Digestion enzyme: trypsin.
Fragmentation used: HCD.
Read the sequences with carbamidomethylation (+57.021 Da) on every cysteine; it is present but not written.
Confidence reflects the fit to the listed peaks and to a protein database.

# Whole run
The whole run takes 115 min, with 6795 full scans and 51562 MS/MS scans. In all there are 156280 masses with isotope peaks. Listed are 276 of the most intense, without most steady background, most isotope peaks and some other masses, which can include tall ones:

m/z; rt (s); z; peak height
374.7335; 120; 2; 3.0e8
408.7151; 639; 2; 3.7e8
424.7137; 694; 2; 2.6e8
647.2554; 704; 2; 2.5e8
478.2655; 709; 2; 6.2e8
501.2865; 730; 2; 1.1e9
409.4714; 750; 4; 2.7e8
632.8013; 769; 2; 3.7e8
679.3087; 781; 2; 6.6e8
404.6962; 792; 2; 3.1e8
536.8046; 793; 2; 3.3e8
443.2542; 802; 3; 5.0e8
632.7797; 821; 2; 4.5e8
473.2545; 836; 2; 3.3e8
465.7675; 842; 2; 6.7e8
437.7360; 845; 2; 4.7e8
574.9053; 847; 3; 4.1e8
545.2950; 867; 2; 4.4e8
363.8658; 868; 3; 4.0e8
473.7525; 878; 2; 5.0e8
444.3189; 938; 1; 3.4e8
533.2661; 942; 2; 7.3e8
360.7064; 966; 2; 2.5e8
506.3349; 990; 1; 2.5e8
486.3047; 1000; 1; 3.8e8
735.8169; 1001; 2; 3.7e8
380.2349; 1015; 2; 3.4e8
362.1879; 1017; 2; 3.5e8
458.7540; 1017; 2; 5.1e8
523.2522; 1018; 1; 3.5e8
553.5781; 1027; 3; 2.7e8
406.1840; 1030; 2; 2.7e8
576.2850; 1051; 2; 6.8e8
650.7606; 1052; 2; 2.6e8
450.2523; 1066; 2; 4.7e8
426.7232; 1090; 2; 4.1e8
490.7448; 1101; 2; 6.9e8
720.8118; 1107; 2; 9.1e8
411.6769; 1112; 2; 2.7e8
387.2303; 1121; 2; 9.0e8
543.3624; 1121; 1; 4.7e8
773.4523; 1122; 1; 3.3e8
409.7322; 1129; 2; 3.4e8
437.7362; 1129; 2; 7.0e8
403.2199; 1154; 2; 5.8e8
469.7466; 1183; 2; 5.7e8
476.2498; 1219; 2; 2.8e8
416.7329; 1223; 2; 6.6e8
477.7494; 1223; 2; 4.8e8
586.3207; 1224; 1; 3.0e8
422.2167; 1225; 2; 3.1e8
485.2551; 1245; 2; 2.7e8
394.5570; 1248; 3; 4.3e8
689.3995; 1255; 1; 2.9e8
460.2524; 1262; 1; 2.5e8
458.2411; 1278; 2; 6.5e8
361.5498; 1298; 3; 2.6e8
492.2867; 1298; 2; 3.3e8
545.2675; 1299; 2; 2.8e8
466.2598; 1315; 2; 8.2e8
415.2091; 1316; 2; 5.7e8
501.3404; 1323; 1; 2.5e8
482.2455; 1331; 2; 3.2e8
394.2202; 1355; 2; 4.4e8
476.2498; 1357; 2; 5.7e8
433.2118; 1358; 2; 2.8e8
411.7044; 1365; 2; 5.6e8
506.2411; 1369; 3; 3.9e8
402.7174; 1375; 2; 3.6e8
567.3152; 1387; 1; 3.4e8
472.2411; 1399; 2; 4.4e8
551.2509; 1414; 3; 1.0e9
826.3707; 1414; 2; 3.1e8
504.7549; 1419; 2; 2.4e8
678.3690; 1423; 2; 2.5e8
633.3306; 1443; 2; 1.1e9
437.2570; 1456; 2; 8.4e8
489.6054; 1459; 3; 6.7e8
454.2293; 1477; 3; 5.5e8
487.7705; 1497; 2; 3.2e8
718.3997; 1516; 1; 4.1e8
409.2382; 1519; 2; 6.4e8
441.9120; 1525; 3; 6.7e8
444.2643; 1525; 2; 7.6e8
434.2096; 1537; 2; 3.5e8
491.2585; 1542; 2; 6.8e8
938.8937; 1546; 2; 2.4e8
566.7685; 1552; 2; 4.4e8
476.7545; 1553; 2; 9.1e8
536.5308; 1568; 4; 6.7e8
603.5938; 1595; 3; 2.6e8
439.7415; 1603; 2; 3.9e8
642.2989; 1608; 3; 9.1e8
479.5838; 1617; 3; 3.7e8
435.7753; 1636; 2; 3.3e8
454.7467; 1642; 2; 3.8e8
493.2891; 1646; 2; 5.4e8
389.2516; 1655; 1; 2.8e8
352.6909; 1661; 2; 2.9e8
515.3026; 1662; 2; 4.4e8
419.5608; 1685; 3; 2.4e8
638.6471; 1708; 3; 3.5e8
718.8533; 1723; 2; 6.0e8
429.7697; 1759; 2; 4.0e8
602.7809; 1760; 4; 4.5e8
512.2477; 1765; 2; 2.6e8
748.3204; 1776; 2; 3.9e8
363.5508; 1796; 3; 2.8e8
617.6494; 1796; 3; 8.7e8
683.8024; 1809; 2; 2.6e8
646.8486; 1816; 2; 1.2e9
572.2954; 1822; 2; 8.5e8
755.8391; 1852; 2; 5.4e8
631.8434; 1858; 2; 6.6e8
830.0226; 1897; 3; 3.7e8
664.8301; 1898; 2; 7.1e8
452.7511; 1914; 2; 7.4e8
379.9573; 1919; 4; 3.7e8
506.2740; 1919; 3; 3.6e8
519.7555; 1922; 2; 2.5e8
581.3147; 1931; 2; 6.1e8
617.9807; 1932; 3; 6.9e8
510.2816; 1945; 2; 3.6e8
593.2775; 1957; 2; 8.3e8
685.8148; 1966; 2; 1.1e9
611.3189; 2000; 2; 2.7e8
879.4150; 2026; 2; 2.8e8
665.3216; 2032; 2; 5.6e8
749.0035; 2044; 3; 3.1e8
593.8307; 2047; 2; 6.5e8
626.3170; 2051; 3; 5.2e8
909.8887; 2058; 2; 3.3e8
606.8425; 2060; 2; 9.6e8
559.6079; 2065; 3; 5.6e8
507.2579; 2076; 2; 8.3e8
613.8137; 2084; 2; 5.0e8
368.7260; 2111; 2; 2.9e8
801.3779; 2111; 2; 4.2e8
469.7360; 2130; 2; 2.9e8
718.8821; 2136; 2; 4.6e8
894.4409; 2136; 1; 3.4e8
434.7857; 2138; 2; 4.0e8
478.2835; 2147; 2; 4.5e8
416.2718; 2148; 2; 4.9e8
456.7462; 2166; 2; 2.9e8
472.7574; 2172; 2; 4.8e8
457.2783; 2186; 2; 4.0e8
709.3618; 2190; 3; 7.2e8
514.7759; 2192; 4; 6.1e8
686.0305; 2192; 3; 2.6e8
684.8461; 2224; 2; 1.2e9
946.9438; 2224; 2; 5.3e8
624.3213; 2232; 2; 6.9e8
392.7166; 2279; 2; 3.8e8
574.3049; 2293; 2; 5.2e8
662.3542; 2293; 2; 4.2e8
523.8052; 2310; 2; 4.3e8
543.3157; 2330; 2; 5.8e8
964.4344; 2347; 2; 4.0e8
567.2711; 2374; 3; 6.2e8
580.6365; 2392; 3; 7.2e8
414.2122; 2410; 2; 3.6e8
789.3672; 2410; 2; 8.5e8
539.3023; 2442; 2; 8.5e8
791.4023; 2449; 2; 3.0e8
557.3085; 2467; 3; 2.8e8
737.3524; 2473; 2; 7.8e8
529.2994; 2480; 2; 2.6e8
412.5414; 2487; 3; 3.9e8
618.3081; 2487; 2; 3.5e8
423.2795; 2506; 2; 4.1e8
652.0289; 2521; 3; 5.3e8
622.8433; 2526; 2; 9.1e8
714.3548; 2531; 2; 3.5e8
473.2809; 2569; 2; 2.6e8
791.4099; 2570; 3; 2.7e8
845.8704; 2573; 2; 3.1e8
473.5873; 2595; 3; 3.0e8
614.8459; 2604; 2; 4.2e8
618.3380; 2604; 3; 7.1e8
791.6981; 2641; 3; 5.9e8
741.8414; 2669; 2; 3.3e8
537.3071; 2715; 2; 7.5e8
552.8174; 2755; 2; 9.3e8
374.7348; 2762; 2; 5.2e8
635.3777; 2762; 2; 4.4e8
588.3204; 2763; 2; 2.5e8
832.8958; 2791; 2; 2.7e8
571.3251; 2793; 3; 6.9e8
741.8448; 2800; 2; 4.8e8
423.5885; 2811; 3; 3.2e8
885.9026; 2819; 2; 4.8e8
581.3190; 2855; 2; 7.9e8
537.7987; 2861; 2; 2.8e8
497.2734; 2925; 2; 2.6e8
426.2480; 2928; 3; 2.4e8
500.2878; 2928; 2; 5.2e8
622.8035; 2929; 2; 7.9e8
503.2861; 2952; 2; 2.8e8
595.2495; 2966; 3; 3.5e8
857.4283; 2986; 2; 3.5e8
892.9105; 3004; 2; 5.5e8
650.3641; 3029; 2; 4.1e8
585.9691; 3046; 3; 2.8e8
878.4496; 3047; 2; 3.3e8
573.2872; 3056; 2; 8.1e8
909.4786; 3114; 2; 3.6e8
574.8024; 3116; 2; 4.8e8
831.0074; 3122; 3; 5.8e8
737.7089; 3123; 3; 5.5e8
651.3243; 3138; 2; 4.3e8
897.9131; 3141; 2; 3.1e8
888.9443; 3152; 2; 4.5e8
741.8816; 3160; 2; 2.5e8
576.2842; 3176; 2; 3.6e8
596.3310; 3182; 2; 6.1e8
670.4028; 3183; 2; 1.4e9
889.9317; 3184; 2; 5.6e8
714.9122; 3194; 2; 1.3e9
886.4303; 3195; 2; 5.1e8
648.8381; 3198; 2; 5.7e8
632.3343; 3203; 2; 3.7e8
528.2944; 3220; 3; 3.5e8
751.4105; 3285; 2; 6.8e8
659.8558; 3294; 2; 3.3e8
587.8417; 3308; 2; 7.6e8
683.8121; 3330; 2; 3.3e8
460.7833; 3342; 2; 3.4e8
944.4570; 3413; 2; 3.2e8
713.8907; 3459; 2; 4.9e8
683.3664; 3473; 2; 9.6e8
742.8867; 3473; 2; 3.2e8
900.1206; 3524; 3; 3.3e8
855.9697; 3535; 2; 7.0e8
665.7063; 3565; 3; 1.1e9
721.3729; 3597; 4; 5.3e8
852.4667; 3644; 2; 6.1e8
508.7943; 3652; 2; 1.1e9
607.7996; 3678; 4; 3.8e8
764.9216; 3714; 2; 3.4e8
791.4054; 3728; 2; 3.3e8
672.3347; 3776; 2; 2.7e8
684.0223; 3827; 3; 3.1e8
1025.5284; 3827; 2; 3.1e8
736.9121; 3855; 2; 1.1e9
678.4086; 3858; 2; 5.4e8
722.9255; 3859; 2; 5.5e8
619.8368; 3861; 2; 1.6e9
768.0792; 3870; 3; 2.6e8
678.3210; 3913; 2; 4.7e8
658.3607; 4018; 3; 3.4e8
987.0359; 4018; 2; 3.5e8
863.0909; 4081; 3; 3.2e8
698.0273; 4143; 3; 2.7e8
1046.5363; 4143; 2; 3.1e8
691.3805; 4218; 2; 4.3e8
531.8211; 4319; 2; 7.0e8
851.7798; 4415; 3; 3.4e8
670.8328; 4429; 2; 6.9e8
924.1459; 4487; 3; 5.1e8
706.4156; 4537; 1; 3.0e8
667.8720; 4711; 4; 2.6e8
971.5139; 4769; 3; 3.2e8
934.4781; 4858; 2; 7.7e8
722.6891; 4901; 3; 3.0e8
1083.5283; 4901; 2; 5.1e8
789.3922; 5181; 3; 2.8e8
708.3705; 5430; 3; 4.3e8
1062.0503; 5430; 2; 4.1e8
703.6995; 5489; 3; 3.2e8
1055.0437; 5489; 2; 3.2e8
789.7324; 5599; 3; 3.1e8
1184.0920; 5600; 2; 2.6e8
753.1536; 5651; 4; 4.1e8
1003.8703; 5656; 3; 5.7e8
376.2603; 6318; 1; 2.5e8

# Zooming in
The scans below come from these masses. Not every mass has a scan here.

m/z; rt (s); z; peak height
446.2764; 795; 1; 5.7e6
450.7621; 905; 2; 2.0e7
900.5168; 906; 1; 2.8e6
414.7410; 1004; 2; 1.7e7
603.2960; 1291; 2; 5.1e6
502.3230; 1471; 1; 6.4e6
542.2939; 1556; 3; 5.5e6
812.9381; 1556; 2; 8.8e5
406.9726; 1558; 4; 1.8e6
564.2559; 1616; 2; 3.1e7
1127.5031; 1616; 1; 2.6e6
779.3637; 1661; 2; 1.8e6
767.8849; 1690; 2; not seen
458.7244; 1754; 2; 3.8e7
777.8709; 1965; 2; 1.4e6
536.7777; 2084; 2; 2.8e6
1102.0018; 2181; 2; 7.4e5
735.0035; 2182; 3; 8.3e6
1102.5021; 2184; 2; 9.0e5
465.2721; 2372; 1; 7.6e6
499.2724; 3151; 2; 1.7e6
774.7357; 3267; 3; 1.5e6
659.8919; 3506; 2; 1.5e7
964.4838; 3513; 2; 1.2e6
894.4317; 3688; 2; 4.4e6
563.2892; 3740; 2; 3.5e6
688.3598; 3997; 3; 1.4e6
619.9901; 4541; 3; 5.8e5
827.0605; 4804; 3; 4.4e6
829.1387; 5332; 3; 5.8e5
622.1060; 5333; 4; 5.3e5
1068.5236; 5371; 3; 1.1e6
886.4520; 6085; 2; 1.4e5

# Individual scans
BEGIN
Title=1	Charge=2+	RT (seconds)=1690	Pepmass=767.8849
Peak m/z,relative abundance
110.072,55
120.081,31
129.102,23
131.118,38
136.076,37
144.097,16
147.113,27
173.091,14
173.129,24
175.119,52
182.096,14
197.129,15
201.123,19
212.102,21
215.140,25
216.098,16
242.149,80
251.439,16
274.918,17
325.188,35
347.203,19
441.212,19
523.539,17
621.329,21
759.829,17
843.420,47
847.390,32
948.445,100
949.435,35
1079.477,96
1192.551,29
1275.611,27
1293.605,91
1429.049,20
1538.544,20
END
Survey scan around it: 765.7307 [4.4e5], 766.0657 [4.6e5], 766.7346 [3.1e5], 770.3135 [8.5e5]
Best candidate: LQTLMTENQETAR, probability 99%
What each peak is: 948.445 is y(8); 1079.477 is y(9); 1293.605 is y(11); 242.149 is b(2); 175.119 is y(1); 325.188 is b(3)-H2O; 847.390 is y(7); 1192.551 is y(10); 215.140 is int TL; 347.203 is y(3); 197.129 is int TL-H2O; 173.091 is int TA

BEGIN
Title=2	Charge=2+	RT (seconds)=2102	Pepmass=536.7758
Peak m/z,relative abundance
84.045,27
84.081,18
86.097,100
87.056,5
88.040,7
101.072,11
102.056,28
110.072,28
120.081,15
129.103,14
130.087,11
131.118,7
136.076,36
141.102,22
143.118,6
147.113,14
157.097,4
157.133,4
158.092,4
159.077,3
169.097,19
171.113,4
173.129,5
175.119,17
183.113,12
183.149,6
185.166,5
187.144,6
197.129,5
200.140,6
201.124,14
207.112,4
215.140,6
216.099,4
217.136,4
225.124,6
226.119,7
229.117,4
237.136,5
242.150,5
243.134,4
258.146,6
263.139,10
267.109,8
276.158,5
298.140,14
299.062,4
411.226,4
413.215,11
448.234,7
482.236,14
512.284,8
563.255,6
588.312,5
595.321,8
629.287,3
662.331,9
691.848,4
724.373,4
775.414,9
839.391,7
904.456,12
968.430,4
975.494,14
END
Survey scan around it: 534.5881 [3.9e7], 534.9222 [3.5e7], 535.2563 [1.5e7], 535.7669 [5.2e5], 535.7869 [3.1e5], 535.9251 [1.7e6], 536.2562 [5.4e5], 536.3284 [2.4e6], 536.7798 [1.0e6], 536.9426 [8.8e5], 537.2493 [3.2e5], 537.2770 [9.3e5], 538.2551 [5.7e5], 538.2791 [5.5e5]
Best candidate: PAELVDCLR, probability 99%
What each peak is: 86.097 is imm L/I; 102.056 is imm E; 84.045 is imm E-H2O; 141.102 is a(2); 169.097 is b(2); 175.119 is y(1); 298.140 is b(3); 975.494 is y(8); 904.456 is y(7); 662.331 is y(5); 775.414 is y(6); 448.234 is y(3); 88.040 is imm D; 563.255 is y(4); 411.226 is b(4); 158.092 is y(1)-NH3

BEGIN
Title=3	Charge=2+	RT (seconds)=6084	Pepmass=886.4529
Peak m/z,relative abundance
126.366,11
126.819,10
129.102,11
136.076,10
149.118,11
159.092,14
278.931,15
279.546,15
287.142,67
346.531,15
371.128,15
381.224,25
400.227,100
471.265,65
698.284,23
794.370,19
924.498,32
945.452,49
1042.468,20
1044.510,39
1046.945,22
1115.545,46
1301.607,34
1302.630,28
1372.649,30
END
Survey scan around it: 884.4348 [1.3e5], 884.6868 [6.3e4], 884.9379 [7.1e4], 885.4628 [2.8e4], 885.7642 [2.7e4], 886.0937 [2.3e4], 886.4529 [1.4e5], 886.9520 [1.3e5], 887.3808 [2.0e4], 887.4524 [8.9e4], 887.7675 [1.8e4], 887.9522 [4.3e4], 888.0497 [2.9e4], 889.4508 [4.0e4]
Best candidate: (+42.01)-MIIAWAVSSFQDHPK, probability 90%
What each peak is: 400.227 is b(3); 287.142 is b(2); 471.265 is b(4); 945.452 is y(8); 1115.545 is y(10); 1044.510 is y(9); 1301.607 is y(11); 1372.649 is y(12); 381.224 is y(3); 159.092 is imm W; 129.102 is y(1)-H2O

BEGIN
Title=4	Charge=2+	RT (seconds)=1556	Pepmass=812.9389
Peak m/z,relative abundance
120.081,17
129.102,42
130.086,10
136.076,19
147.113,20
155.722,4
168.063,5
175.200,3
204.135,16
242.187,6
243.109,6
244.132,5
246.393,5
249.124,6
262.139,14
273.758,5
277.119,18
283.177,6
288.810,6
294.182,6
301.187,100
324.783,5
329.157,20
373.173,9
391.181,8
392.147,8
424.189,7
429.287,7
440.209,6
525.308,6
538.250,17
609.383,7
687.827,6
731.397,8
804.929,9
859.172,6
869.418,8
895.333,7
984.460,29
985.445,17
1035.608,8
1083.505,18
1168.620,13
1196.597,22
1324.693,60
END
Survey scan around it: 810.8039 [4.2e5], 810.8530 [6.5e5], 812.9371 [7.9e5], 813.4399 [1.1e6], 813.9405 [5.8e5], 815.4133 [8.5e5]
Best candidate: RGDGPATVDDVLKPGK, probability 90%
What each peak is: 301.187 is y(3); 1324.693 is b(13); 129.102 is y(1)-H2O; 1196.597 is b(12); 329.157 is b(3); 147.113 is y(1); 1083.505 is b(11); 204.135 is y(2); 130.086 is y(1)-NH3; 869.418 is b(9); 429.287 is y(4); 242.187 is int LK; 283.177 is y(3)-H2O

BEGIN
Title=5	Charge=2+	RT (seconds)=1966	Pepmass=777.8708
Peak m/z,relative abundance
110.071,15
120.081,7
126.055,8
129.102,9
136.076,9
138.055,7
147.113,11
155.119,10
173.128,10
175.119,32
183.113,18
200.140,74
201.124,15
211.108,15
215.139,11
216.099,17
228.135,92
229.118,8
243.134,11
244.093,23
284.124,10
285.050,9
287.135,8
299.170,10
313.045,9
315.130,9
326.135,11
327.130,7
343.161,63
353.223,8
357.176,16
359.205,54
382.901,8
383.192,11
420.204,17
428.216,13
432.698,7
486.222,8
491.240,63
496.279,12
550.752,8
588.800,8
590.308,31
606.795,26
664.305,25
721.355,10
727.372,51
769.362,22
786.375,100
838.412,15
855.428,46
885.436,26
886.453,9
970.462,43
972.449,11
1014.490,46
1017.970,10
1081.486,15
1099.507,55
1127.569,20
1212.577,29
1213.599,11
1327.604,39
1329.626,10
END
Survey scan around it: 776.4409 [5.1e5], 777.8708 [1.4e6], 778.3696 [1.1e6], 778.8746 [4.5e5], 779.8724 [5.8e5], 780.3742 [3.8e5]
Best candidate: NLDIEDQHVANMR, probability 99%
What each peak is: 228.135 is b(2); 200.140 is a(2); 343.161 is b(3); 491.240 is y(4); 1099.507 is y(9); 727.372 is y(6); 855.428 is y(7); 970.462 is y(8); 1327.604 is y(11); 175.119 is y(1); 590.308 is y(5); 1212.577 is y(10); 606.795 is y(10) 2+; 664.305 is y(11) 2+; 244.093 is int DQ; 769.362 is parent-NH3 2+; 216.099 is int DQ-CO; 420.204 is y(3); 211.108 is b(2)-NH3; 1081.486 is y(9)-H2O; 201.124 is int LD-CO; 838.412 is y(7)-NH3; 110.071 is imm H; 428.216 is y(7) 2+; 326.135 is b(3)-NH3; 215.139 is int IE-CO; 243.134 is int IE; 229.118 is int LD; 486.222 is int IEDQ
Probable co-eluting peptide: LANEIEVPTNDPSR, 2+, precursor 777.90. Ions: 299.170 is b(3); 359.205 is y(3); 786.375 is y(7); 1014.490 is y(9); 1127.569 is y(10)

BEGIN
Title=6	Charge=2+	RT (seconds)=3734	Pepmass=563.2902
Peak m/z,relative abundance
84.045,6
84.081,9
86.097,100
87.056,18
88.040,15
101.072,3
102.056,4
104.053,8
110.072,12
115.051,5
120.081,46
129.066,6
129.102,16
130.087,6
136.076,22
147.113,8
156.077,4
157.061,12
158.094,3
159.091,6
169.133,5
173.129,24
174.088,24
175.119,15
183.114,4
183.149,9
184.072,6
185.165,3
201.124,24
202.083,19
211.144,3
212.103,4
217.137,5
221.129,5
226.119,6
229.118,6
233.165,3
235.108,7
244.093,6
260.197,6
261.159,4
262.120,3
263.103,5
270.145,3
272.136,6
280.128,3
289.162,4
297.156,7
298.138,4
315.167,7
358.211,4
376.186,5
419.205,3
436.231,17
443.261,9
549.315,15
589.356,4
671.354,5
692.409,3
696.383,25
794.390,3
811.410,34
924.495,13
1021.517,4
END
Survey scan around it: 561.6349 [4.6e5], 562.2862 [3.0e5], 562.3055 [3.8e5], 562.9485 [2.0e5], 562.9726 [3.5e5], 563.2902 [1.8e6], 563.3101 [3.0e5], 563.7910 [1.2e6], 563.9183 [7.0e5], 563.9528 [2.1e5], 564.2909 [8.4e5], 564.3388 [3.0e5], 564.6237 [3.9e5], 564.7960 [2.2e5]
Best candidate: NSLDFLFNR, probability 99%
What each peak is: 86.097 is imm L/I; 120.081 is imm F; 811.410 is y(6); 696.383 is y(5); 173.129 is int SL-CO; 174.088 is a(2); 201.124 is int SL; 202.083 is b(2); 87.056 is a(1); 436.231 is y(3); 175.119 is y(1); 88.040 is imm D; 549.315 is y(4); 924.495 is y(7); 297.156 is b(3)-H2O; 235.108 is int DF-CO; 315.167 is b(3); 229.118 is int LD; 272.136 is y(2)-NH3; 184.072 is b(2)-H2O; 376.186 is int LDF; 263.103 is int DF; 261.159 is int FL; 183.114 is int SL-H2O; 298.138 is b(3)-NH3; 289.162 is y(2); 233.165 is int FL-CO; 158.094 is y(1)-NH3; 419.205 is y(3)-NH3; 262.120 is int FN; 794.390 is y(6)-NH3

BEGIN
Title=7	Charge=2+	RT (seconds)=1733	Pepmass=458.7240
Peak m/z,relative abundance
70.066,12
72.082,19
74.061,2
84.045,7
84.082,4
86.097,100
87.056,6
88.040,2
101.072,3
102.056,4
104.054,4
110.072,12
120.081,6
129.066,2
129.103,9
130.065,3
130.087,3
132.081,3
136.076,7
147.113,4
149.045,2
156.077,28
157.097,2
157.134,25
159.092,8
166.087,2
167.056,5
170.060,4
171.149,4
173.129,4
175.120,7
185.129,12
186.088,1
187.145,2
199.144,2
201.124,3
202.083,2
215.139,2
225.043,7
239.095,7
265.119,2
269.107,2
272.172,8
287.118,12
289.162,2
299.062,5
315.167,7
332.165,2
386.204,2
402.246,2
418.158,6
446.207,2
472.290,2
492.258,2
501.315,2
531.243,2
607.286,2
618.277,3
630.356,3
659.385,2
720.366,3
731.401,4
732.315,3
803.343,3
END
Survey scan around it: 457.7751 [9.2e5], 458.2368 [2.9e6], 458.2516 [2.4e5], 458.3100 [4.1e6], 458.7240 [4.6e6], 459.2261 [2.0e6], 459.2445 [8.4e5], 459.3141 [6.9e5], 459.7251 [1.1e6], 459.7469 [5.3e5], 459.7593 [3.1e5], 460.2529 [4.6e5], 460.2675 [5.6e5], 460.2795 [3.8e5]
Best candidate: LANSLMMH, probability 99%
What each peak is: 86.097 is imm L/I; 156.077 is y(1); 157.134 is a(2); 185.129 is b(2); 287.118 is y(2); 110.072 is imm H; 315.167 is int NSL; 418.158 is y(3); 87.056 is imm N; 173.129 is int SL-CO; 104.054 is imm M; 201.124 is int SL; 732.315 is y(6); 618.277 is y(5); 202.083 is int NS; 446.207 is int NSLM; 269.107 is y(2)-H2O; 332.165 is int SLM; 531.243 is y(4); 386.204 is b(4); 186.088 is int AN

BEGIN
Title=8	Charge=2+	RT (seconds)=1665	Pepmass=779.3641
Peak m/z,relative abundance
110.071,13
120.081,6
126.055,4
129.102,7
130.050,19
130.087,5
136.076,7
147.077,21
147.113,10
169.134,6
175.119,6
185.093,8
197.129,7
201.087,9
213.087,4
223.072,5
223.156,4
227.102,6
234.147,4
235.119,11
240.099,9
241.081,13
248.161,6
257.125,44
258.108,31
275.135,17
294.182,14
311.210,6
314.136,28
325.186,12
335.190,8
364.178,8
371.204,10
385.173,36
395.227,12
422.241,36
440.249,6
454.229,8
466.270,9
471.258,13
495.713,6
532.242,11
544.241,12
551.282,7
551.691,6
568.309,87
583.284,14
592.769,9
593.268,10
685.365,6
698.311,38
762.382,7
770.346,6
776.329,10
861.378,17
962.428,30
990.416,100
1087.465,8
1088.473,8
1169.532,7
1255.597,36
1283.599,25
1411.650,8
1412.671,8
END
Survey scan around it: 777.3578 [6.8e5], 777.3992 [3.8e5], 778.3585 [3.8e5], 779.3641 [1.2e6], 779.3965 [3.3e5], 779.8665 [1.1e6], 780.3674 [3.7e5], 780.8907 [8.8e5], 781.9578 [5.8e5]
Best candidate: VDRPDDYEPPVQQ, probability 99%
What each peak is: 990.416 is b(8); 568.309 is y(5); 257.125 is y(2)-H2O; 698.311 is b(6); 422.241 is int PPVQ; 1255.597 is a(11); 258.108 is y(2)-NH3; 962.428 is a(8); 1283.599 is b(11); 147.077 is y(1); 130.050 is y(1)-NH3; 861.378 is b(7); 275.135 is y(2); 583.284 is b(5); 294.182 is int PPV; 471.258 is y(4); 544.241 is b(9) 2+; 325.186 is int PVQ; 371.204 is b(3); 593.268 is b(10) 2+ isotope; 592.769 is b(10) 2+; 185.093 is int PD-CO; 1088.473 is b(9) isotope; 1087.465 is b(9); 1411.650 is b(12); 454.229 is y(4)-NH3; 136.076 is imm Y; 197.129 is int PV; 551.282 is y(5)-NH3; 169.134 is int PV-CO; 227.102 is int EP; 495.713 is b(8) 2+; 213.087 is int PD

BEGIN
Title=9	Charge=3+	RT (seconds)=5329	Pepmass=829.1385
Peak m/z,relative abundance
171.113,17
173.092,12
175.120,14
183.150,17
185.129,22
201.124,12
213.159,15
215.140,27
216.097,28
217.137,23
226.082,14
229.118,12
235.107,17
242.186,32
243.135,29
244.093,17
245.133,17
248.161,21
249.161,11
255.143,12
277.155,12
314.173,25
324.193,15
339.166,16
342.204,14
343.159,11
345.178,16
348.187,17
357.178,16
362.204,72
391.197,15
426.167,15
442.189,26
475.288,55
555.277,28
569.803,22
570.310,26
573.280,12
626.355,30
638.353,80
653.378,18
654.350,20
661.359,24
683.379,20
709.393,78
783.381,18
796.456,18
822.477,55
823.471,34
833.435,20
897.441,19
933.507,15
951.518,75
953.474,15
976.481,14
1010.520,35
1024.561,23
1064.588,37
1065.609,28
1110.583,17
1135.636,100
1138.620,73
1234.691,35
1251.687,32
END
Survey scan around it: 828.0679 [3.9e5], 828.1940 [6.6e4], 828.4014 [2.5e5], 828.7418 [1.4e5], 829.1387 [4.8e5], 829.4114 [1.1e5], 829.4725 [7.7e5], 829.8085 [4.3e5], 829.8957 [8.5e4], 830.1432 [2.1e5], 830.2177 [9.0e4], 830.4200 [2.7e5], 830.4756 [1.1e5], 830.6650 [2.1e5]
Best candidate: LKPTNELVENLVAIELAYINTK, probability 99%
What each peak is: 1135.636 is y(10); 638.353 is y(5); 709.393 is y(6); 951.518 is y(8); 1138.620 is b(10); 362.204 is y(3); 475.288 is y(4); 822.477 is y(7); 1064.588 is y(9); 1234.691 is y(11); 823.471 is parent-NH3 3+; 1251.687 is b(11); 242.186 is b(2); 626.355 is b(11) 2+; 243.135 is int EL; 555.277 is int PTNEL; 216.097 is int TN; 215.140 is int EL-CO; 314.173 is int AIE; 1024.561 is b(9); 185.129 is int AI; 569.803 is b(10) 2+; 248.161 is y(2); 683.379 is b(6); 654.350 is int PTNELV; 796.456 is b(7); 235.107 is int AY; 244.093 is int NE; 171.113 is int VA; 357.178 is int NEL; 345.178 is y(3)-NH3; 339.166 is int NEL-H2O; 213.159 is int LV; 324.193 is int ELV-H2O; 933.507 is y(8)-H2O; 391.197 is int YIN; 226.082 is int NE-H2O; 342.204 is int ELV; 277.155 is int YI; 173.092 is y(3)-NH3 2+; 201.124 is int VE-CO; 229.118 is int VE; 249.161 is int YI-CO; 343.159 is int VEN

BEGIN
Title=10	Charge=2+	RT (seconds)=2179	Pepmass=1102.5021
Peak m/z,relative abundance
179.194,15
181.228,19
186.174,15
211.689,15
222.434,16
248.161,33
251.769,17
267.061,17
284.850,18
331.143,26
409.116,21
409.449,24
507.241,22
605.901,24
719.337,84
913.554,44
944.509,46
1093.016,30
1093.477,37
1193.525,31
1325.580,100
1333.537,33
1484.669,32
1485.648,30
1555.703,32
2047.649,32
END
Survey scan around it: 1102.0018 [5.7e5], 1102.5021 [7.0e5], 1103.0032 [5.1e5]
Best candidate: IGCFGLTEPNHGSNPGGMETK at M+1, probability 90%
What each peak is: 1325.580 is y(13); 719.337 is y(7); 1093.477 is parent-NH3 2+; 248.161 is y(2); 1555.703 is y(15); 1484.669 is b(14); 331.143 is b(3)

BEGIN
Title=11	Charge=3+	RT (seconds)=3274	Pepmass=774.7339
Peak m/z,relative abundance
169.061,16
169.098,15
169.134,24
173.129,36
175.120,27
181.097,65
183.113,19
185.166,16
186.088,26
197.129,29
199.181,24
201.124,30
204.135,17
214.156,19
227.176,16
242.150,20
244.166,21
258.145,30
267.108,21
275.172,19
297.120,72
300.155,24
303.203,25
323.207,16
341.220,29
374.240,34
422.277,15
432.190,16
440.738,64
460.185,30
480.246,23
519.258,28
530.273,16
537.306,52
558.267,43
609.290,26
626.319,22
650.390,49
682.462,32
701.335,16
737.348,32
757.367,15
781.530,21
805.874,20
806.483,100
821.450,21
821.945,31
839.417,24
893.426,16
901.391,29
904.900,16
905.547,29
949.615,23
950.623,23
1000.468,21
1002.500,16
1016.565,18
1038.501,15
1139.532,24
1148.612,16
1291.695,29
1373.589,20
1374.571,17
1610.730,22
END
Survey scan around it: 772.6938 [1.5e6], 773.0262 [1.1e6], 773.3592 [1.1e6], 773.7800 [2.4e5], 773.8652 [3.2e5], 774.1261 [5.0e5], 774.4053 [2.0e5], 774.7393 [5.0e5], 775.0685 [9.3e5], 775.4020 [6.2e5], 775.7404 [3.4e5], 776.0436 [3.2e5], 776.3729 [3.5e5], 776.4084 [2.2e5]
Best candidate: REEEEEVVEEDPAVVVPVLR, probability 90%
What each peak is: 682.462 is y(6); 901.391 is b(7); 175.120 is y(1); 950.623 is y(9) isotope; 949.615 is y(9); 781.530 is y(7); 1000.468 is b(8); 1373.589 is b(11)

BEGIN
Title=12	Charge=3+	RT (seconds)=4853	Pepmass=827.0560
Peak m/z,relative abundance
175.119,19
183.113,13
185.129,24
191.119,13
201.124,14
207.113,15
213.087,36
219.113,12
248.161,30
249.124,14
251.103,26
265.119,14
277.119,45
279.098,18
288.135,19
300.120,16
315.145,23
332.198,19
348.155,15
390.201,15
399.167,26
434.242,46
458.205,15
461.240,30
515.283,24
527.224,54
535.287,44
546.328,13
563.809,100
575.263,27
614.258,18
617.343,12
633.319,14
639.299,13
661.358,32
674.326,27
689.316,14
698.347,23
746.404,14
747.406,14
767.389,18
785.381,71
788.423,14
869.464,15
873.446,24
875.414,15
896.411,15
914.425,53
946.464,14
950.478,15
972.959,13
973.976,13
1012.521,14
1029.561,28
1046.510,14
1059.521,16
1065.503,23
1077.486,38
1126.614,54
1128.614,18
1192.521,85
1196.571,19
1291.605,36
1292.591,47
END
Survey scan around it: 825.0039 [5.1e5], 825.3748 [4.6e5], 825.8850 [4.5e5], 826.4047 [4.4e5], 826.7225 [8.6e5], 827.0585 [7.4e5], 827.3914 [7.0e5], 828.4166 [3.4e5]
Best candidate: none found

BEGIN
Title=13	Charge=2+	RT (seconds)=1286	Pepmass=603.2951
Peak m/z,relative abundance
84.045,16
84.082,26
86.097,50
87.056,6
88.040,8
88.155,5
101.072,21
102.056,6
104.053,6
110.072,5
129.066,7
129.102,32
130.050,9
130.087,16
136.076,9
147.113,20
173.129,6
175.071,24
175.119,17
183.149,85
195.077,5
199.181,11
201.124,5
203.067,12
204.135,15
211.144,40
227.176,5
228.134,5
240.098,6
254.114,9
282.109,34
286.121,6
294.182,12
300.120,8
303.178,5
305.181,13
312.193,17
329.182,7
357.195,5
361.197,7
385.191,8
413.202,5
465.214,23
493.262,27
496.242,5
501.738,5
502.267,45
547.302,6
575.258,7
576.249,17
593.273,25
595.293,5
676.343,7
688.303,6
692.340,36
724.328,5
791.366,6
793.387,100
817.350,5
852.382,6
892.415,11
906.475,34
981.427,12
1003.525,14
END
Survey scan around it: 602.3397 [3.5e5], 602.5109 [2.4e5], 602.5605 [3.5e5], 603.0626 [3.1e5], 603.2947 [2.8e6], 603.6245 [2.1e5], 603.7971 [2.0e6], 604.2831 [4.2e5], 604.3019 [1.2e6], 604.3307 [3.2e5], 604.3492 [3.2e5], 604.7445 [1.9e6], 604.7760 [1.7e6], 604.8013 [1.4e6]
Best candidate: DSPLTVQCTGK, probability 99%
What each peak is: 793.387 is y(7); 183.149 is int PL-CO; 86.097 is imm L/I; 502.267 is y(9) 2+; 211.144 is int PL; 692.340 is y(6); 282.109 is b(3)-H2O; 906.475 is y(8); 129.102 is y(1)-H2O; 493.262 is y(9)-H2O 2+; 84.082 is imm K-NH3; 593.273 is y(5); 175.071 is a(2); 465.214 is y(4); 101.072 is imm Q; 147.113 is y(1); 576.249 is y(5)-NH3; 312.193 is int PLT; 84.045 is imm Q-NH3; 130.087 is y(1)-NH3; 204.135 is y(2); 1003.525 is y(9); 305.181 is y(3); 294.182 is int PLT-H2O; 203.067 is b(2); 300.120 is b(3); 88.040 is a(1); 575.258 is y(5)-H2O; 329.182 is int TVQ; 173.129 is int TV-CO; 228.134 is int VQ; 201.124 is int TV; 413.202 is b(4); 496.242 is b(5)-H2O

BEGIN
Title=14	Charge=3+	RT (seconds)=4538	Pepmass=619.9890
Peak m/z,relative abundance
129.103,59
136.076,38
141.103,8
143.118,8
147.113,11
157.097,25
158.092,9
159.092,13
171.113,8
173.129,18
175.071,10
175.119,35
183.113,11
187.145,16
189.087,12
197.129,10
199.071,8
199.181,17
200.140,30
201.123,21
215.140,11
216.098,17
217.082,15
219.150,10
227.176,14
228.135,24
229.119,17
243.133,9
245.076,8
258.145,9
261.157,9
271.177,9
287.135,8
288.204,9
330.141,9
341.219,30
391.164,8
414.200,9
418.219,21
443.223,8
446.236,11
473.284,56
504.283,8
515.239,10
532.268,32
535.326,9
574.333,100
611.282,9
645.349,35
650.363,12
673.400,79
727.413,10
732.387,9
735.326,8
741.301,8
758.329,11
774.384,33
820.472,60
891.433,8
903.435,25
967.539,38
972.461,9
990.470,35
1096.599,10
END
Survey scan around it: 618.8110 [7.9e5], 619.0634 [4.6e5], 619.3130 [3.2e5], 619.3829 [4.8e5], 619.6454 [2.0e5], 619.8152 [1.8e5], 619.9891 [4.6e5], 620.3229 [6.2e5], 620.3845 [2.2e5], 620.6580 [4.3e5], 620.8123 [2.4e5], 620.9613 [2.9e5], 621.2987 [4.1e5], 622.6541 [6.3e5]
Best candidate: GVIDSSGFQFFVTGQLR, probability 99%
What each peak is: 574.333 is y(5); 673.400 is y(6); 820.472 is y(7); 129.103 is a(2); 473.284 is y(4); 967.539 is y(8); 175.119 is y(1); 157.097 is b(2); 271.177 is y(2)-NH3; 158.092 is y(1)-NH3; 258.145 is int VTG; 288.204 is y(2); 287.135 is int TGQ; 891.433 is b(9)
Probable co-eluting peptide: SQNLADELSEELNGWR, 3+, precursor 620.96. Ions: 216.098 is b(2); 330.141 is b(3); 418.219 is y(3); 443.223 is b(4); 532.268 is y(4); 645.349 is y(5); 758.329 is b(7); 903.435 is y(7); 990.470 is y(8)

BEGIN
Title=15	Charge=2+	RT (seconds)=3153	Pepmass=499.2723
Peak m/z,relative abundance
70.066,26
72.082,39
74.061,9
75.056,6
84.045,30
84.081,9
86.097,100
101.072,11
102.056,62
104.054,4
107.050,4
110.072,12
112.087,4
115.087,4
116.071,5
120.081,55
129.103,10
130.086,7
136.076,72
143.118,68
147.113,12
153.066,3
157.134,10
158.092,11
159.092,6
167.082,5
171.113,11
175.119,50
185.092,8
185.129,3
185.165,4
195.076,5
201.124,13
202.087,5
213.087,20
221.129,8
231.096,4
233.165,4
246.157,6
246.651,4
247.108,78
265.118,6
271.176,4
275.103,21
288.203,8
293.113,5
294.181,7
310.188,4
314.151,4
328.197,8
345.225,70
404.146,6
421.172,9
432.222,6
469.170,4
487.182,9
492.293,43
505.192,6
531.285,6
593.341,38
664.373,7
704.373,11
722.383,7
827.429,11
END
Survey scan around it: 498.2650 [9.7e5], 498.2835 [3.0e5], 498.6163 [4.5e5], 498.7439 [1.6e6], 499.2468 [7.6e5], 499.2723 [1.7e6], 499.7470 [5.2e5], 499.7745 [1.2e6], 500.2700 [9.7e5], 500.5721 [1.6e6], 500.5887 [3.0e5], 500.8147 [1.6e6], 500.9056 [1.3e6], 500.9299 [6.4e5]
Best candidate: GIYEQLFK, probability 95%
What each peak is: 86.097 is imm L/I; 136.076 is imm Y; 143.118 is a(2); 102.056 is imm E; 120.081 is imm F; 84.045 is imm E-H2O; 147.113 is y(1); 171.113 is b(2); 827.429 is y(6); 101.072 is imm Q; 129.103 is y(1)-H2O; 421.172 is int YEQ; 84.081 is imm K-NH3; 294.181 is y(2); 664.373 is y(5); 130.086 is y(1)-NH3

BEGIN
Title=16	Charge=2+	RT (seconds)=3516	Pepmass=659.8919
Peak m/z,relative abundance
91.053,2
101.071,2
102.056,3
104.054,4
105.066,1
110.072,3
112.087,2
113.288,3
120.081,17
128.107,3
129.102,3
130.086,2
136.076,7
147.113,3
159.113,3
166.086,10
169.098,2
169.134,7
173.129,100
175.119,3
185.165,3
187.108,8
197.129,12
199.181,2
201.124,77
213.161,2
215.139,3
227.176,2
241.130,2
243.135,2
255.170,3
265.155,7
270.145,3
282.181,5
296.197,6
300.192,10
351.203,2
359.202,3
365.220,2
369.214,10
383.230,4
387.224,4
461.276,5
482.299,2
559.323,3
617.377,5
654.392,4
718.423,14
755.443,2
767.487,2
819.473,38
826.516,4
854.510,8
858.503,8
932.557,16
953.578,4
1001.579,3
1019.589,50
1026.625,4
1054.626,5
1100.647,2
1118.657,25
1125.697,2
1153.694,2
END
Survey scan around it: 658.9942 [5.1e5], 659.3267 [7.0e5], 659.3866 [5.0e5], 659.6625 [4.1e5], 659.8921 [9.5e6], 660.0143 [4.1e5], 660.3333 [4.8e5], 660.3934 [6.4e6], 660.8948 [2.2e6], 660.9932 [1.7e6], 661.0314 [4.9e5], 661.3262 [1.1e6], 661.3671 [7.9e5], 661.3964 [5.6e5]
Best candidate: SIVSLTTRPVVF, probability 99%
What each peak is: 173.129 is a(2); 201.124 is b(2); 1019.589 is y(9); 819.473 is y(7); 1118.657 is y(10); 120.081 is imm F; 932.557 is y(8); 718.423 is y(6); 197.129 is int PV; 300.192 is b(3); 166.086 is y(1); 369.214 is b(4)-H2O; 187.108 is int VS; 858.503 is b(8); 169.134 is int PV-CO; 265.155 is y(2); 296.197 is int PVV; 282.181 is b(3)-H2O; 461.276 is y(4); 1054.626 is b(10); 617.377 is y(5); 1026.625 is a(10); 387.224 is b(4); 1001.579 is y(9)-H2O; 359.202 is int TTR; 159.113 is int VS-CO; 185.165 is int IV-CO; 215.139 is int LT; 1125.697 is a(11); 112.087 is imm R-NH3; 351.203 is y(6)-NH3 2+; 482.299 is b(5)-H2O; 1153.694 is b(11); 169.098 is int VS-H2O; 213.161 is int IV; 1100.647 is y(10)-H2O

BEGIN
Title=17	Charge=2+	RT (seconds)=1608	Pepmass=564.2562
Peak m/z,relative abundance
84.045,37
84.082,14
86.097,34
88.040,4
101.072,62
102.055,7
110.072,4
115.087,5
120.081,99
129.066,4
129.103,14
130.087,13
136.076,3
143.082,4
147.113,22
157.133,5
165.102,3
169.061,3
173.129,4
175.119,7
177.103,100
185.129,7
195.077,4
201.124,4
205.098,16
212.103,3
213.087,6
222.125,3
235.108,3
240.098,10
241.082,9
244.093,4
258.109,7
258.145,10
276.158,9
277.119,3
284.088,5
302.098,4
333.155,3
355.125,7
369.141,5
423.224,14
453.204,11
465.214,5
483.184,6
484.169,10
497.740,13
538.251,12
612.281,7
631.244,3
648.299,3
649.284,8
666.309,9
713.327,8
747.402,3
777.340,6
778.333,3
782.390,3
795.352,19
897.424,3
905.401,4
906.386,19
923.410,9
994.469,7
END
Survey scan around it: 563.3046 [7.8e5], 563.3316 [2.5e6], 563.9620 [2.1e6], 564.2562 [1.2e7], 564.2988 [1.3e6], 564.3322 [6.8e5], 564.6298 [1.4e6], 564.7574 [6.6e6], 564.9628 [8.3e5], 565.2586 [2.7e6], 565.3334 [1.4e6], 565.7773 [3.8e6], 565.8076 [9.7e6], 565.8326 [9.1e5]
Best candidate: GFQEQDFEK, probability 99%
What each peak is: 177.103 is a(2); 120.081 is imm F; 101.072 is imm Q; 84.045 is imm E-H2O; 147.113 is y(1); 906.386 is y(7)-NH3; 795.352 is y(6); 205.098 is b(2); 84.082 is imm K-NH3; 423.224 is y(3); 129.103 is y(1)-H2O; 130.087 is y(1)-NH3; 538.251 is y(4); 453.204 is y(7)-H2O 2+; 258.145 is y(2)-H2O; 240.098 is int QE-H2O; 276.158 is y(2); 666.309 is y(5); 923.410 is y(7); 649.284 is y(5)-NH3; 258.109 is int QE; 102.055 is imm E; 777.340 is y(6)-H2O; 244.093 is int QD; 88.040 is imm D; 905.401 is y(7)-H2O; 277.119 is int FE; 333.155 is b(3); 648.299 is y(5)-H2O; 778.333 is y(6)-NH3

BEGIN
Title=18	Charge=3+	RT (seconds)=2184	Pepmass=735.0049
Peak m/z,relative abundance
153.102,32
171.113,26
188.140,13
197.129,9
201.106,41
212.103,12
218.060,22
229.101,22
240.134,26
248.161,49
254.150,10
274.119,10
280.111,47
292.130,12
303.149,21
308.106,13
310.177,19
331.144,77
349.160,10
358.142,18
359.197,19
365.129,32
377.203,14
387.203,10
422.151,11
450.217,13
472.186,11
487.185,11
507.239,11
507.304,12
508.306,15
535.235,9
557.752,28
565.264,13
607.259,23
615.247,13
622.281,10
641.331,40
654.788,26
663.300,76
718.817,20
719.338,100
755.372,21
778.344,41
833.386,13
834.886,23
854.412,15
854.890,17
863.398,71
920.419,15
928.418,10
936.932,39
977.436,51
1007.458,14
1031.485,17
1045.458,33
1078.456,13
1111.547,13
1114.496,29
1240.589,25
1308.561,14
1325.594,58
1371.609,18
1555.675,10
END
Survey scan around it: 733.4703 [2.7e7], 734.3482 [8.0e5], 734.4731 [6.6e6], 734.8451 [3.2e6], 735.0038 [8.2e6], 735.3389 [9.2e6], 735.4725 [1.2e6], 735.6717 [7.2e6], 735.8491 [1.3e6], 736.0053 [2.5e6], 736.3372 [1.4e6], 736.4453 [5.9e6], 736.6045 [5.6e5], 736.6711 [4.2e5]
Best candidate: IGCFGLTEPNHGSNPGGMETK, probability 99%
What each peak is: 719.338 is y(7); 331.144 is b(3); 663.300 is y(13) 2+; 863.398 is y(17) 2+; 1325.594 is y(13); 977.436 is y(10); 248.161 is y(2); 280.111 is int CF-CO; 778.344 is y(15) 2+; 936.932 is y(18) 2+; 1045.458 is y(20) 2+; 153.102 is b(2)-H2O; 365.129 is int GCF; 1114.496 is y(11); 557.752 is y(11) 2+; 654.788 is y(13)-NH3 2+; 171.113 is b(2); 607.259 is int PNHGSN; 834.886 is y(16) 2+; 218.060 is int GC; 303.149 is a(3); 718.817 is y(14)-H2O 2+; 359.197 is y(3)-H2O; 854.890 is y(17)-NH3 2+; 920.419 is y(9); 1308.561 is y(13)-NH3; 377.203 is y(3); 565.264 is y(5); 833.386 is y(8); 308.106 is int CF; 212.103 is int PN; 472.186 is int PGGME; 422.151 is int GCFG; 507.239 is a(5); 622.281 is y(6); 1555.675 is y(15); 349.160 is int PNH; 928.418 is y(18)-NH3 2+; 535.235 is b(5)

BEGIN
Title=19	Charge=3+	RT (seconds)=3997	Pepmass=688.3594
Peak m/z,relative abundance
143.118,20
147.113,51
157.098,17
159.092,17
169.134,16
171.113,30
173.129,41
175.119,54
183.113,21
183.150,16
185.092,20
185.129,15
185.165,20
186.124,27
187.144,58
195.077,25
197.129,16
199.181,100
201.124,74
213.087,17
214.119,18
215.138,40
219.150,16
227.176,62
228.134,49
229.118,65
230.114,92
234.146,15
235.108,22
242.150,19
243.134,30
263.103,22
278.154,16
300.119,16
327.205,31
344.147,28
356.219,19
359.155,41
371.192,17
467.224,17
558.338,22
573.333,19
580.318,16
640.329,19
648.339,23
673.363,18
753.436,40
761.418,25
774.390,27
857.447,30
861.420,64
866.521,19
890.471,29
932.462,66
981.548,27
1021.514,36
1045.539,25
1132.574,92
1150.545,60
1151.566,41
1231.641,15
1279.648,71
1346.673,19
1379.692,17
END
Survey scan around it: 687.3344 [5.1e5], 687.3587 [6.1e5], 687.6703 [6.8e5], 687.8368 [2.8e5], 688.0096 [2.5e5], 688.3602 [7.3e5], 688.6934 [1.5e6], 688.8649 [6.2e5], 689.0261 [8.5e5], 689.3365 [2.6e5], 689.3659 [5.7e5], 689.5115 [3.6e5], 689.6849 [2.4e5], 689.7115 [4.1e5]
Best candidate: TQEVINVFSLASGHLYER, probability 99%
What each peak is: 230.114 is b(2); 1132.574 is y(10); 1279.648 is y(11); 932.462 is y(8); 861.420 is y(7); 175.119 is y(1); 359.155 is b(3); 327.205 is int VIN; 774.390 is y(6); 1045.539 is y(9); 640.329 is y(11) 2+; 1346.673 is b(13); 213.087 is b(2)-NH3; 467.224 is y(3); 580.318 is y(4)
Probable co-eluting peptide: LLEMELQEIMK, 2+, precursor 688.86. Ions: 147.113 is y(1); 227.176 is b(2); 278.154 is y(2); 356.219 is b(3); 648.339 is y(5); 761.418 is y(6); 857.447 is b(7); 890.471 is y(7); 1150.545 is y(9)

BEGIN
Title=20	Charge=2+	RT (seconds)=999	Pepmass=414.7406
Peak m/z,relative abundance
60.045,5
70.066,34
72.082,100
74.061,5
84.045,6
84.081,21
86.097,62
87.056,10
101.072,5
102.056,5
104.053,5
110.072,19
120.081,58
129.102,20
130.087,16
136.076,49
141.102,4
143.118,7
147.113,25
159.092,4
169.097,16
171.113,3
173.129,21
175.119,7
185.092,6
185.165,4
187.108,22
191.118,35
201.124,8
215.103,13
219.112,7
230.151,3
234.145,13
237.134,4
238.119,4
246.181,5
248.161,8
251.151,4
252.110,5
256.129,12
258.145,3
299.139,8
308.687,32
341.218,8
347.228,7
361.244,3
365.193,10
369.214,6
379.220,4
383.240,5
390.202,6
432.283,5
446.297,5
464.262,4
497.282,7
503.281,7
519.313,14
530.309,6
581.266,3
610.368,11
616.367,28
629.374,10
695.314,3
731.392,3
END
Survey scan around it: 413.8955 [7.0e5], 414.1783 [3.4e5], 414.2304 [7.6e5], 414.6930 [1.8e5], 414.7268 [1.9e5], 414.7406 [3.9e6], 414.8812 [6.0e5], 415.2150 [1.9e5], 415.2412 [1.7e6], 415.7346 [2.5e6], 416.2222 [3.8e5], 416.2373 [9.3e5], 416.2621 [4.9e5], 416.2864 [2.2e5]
Best candidate: AFLNHVK, probability 90%
What each peak is: 72.082 is imm V; 86.097 is imm L/I; 120.081 is imm F; 191.118 is a(2); 147.113 is y(1); 84.081 is imm K-NH3; 129.102 is y(1)-H2O; 110.072 is imm H; 130.087 is y(1)-NH3; 610.368 is y(5); 87.056 is imm N; 365.193 is int LNH; 219.112 is b(2); 497.282 is y(4); 246.181 is y(2); 383.240 is y(3); 252.110 is int NH; 237.134 is int HV; 464.262 is int LNHV; 379.220 is y(6) 2+

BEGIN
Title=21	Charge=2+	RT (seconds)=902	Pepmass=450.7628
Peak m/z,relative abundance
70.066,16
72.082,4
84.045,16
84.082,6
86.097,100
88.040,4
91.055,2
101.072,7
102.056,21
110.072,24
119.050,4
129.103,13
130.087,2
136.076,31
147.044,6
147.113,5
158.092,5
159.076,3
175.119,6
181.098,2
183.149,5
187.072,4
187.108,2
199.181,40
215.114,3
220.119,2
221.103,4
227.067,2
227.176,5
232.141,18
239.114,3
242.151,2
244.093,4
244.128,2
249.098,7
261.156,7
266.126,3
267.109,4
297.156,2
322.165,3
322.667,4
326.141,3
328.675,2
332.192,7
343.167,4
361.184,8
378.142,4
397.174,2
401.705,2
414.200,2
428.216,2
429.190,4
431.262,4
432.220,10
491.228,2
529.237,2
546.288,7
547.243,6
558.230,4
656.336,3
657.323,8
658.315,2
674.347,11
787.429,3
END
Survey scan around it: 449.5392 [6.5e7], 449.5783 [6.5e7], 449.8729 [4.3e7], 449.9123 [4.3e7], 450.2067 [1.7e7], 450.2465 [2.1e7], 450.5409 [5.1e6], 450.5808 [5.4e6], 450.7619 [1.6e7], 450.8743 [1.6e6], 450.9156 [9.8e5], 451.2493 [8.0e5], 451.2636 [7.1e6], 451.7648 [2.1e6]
Best candidate: LIQDVANK, probability 99%
What each peak is: 86.097 is imm L/I; 199.181 is a(2); 84.045 is imm Q-NH3; 129.103 is y(1)-H2O; 674.347 is y(6); 657.323 is y(6)-NH3; 261.156 is y(2); 101.072 is imm Q; 546.288 is y(5); 332.192 is y(3); 84.082 is imm K-NH3; 147.113 is y(1); 227.176 is b(2); 431.262 is y(4); 72.082 is imm V; 244.093 is int QD; 88.040 is imm D; 656.336 is y(6)-H2O; 787.429 is y(7); 244.128 is y(2)-NH3; 130.087 is y(1)-NH3; 414.200 is int QDVA; 242.151 is int IQ; 328.675 is y(6)-H2O 2+
Probable co-eluting peptide: YQHELEDAEGR, 3+, precursor 449.54. Ions: 175.119 is y(1); 232.141 is y(2); 361.184 is y(3); 429.190 is b(3); 432.220 is y(4); 547.243 is y(5); 558.230 is b(4)

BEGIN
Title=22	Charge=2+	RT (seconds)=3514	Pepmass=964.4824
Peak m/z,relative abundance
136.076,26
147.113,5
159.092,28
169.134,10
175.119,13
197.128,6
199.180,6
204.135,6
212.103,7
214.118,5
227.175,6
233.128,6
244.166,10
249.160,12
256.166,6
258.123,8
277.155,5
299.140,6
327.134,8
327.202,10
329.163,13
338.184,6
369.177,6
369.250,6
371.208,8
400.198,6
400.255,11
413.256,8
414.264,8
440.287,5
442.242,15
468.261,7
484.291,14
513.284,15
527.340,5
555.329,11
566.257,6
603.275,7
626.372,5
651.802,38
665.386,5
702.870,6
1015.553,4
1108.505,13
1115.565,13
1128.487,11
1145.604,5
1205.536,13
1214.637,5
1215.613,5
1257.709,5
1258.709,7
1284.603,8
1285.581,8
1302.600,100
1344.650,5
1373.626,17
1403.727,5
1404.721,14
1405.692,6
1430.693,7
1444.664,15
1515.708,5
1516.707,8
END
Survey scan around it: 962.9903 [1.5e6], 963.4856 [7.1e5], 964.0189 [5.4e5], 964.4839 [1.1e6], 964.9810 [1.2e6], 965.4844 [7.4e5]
Best candidate: LIWAAAPPGVEQEEFDR, probability 99%
What each peak is: 1302.600 is y(11); 651.802 is y(11) 2+; 159.092 is imm W; 1373.626 is y(12); 442.242 is int IWAA; 1444.664 is y(13); 484.291 is b(4); 1108.505 is y(9); 175.119 is y(1); 329.163 is int WAA; 1205.536 is y(10); 555.329 is b(5); 1284.603 is y(11)-H2O; 371.208 is int IWA; 258.123 is int WA; 1285.581 is y(11)-NH3; 413.256 is b(3); 1516.707 is y(14) isotope; 603.275 is y(10) 2+; 227.175 is b(2); 199.180 is a(2); 400.198 is int WAAA; 566.257 is y(4); 214.118 is int AAA; 626.372 is b(6); 1515.708 is y(14)

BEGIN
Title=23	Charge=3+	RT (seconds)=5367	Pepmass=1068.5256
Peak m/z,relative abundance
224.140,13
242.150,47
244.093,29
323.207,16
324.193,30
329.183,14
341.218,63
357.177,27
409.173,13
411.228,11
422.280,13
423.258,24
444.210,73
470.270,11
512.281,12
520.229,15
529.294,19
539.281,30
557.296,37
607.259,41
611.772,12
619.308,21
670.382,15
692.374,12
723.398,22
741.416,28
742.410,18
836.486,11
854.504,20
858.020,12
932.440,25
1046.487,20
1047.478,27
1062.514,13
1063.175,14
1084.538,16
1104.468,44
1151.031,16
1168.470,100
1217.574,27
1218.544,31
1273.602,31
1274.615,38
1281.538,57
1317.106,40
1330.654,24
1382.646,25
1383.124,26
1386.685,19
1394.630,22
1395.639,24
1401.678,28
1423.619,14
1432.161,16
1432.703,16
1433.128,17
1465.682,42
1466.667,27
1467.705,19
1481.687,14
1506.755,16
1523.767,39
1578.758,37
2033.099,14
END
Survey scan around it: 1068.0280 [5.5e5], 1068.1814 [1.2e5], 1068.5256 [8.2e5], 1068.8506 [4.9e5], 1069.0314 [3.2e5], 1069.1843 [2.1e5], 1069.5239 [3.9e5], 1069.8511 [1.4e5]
Best candidate: no reliable match

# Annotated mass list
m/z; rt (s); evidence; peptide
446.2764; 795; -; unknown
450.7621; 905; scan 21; LIQDVANK
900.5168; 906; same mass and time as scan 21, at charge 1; LIQDVANK
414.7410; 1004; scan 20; AFLNHVK
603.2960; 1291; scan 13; DSPLTVQCTGK
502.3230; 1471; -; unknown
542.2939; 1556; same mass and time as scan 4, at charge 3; RGDGPATVDDVLKPGK
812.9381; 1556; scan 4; RGDGPATVDDVLKPGK
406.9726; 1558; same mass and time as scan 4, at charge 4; RGDGPATVDDVLKPGK
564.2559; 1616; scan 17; GFQEQDFEK
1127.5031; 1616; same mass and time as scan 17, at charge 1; GFQEQDFEK
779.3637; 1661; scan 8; VDRPDDYEPPVQQ
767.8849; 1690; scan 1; LQTLMTENQETAR
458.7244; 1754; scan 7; LANSLMMH
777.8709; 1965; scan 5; NLDIEDQHVANMR
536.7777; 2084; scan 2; PAELVDCLR
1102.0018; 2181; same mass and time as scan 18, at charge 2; IGCFGLTEPNHGSNPGGMETK
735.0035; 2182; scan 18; IGCFGLTEPNHGSNPGGMETK
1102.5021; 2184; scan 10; IGCFGLTEPNHGSNPGGMETK at M+1
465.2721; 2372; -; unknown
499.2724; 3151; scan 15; GIYEQLFK
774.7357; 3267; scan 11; REEEEEVVEEDPAVVVPVLR
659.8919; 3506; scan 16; SIVSLTTRPVVF
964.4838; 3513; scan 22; LIWAAAPPGVEQEEFDR
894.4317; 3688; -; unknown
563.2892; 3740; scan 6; NSLDFLFNR
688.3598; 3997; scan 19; TQEVINVFSLASGHLYER
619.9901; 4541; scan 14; GVIDSSGFQFFVTGQLR
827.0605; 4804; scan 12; unknown
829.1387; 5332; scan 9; LKPTNELVENLVAIELAYINTK
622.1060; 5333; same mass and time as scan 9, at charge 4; LKPTNELVENLVAIELAYINTK
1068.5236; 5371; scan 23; unknown
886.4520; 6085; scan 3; (+42.01)-MIIAWAVSSFQDHPK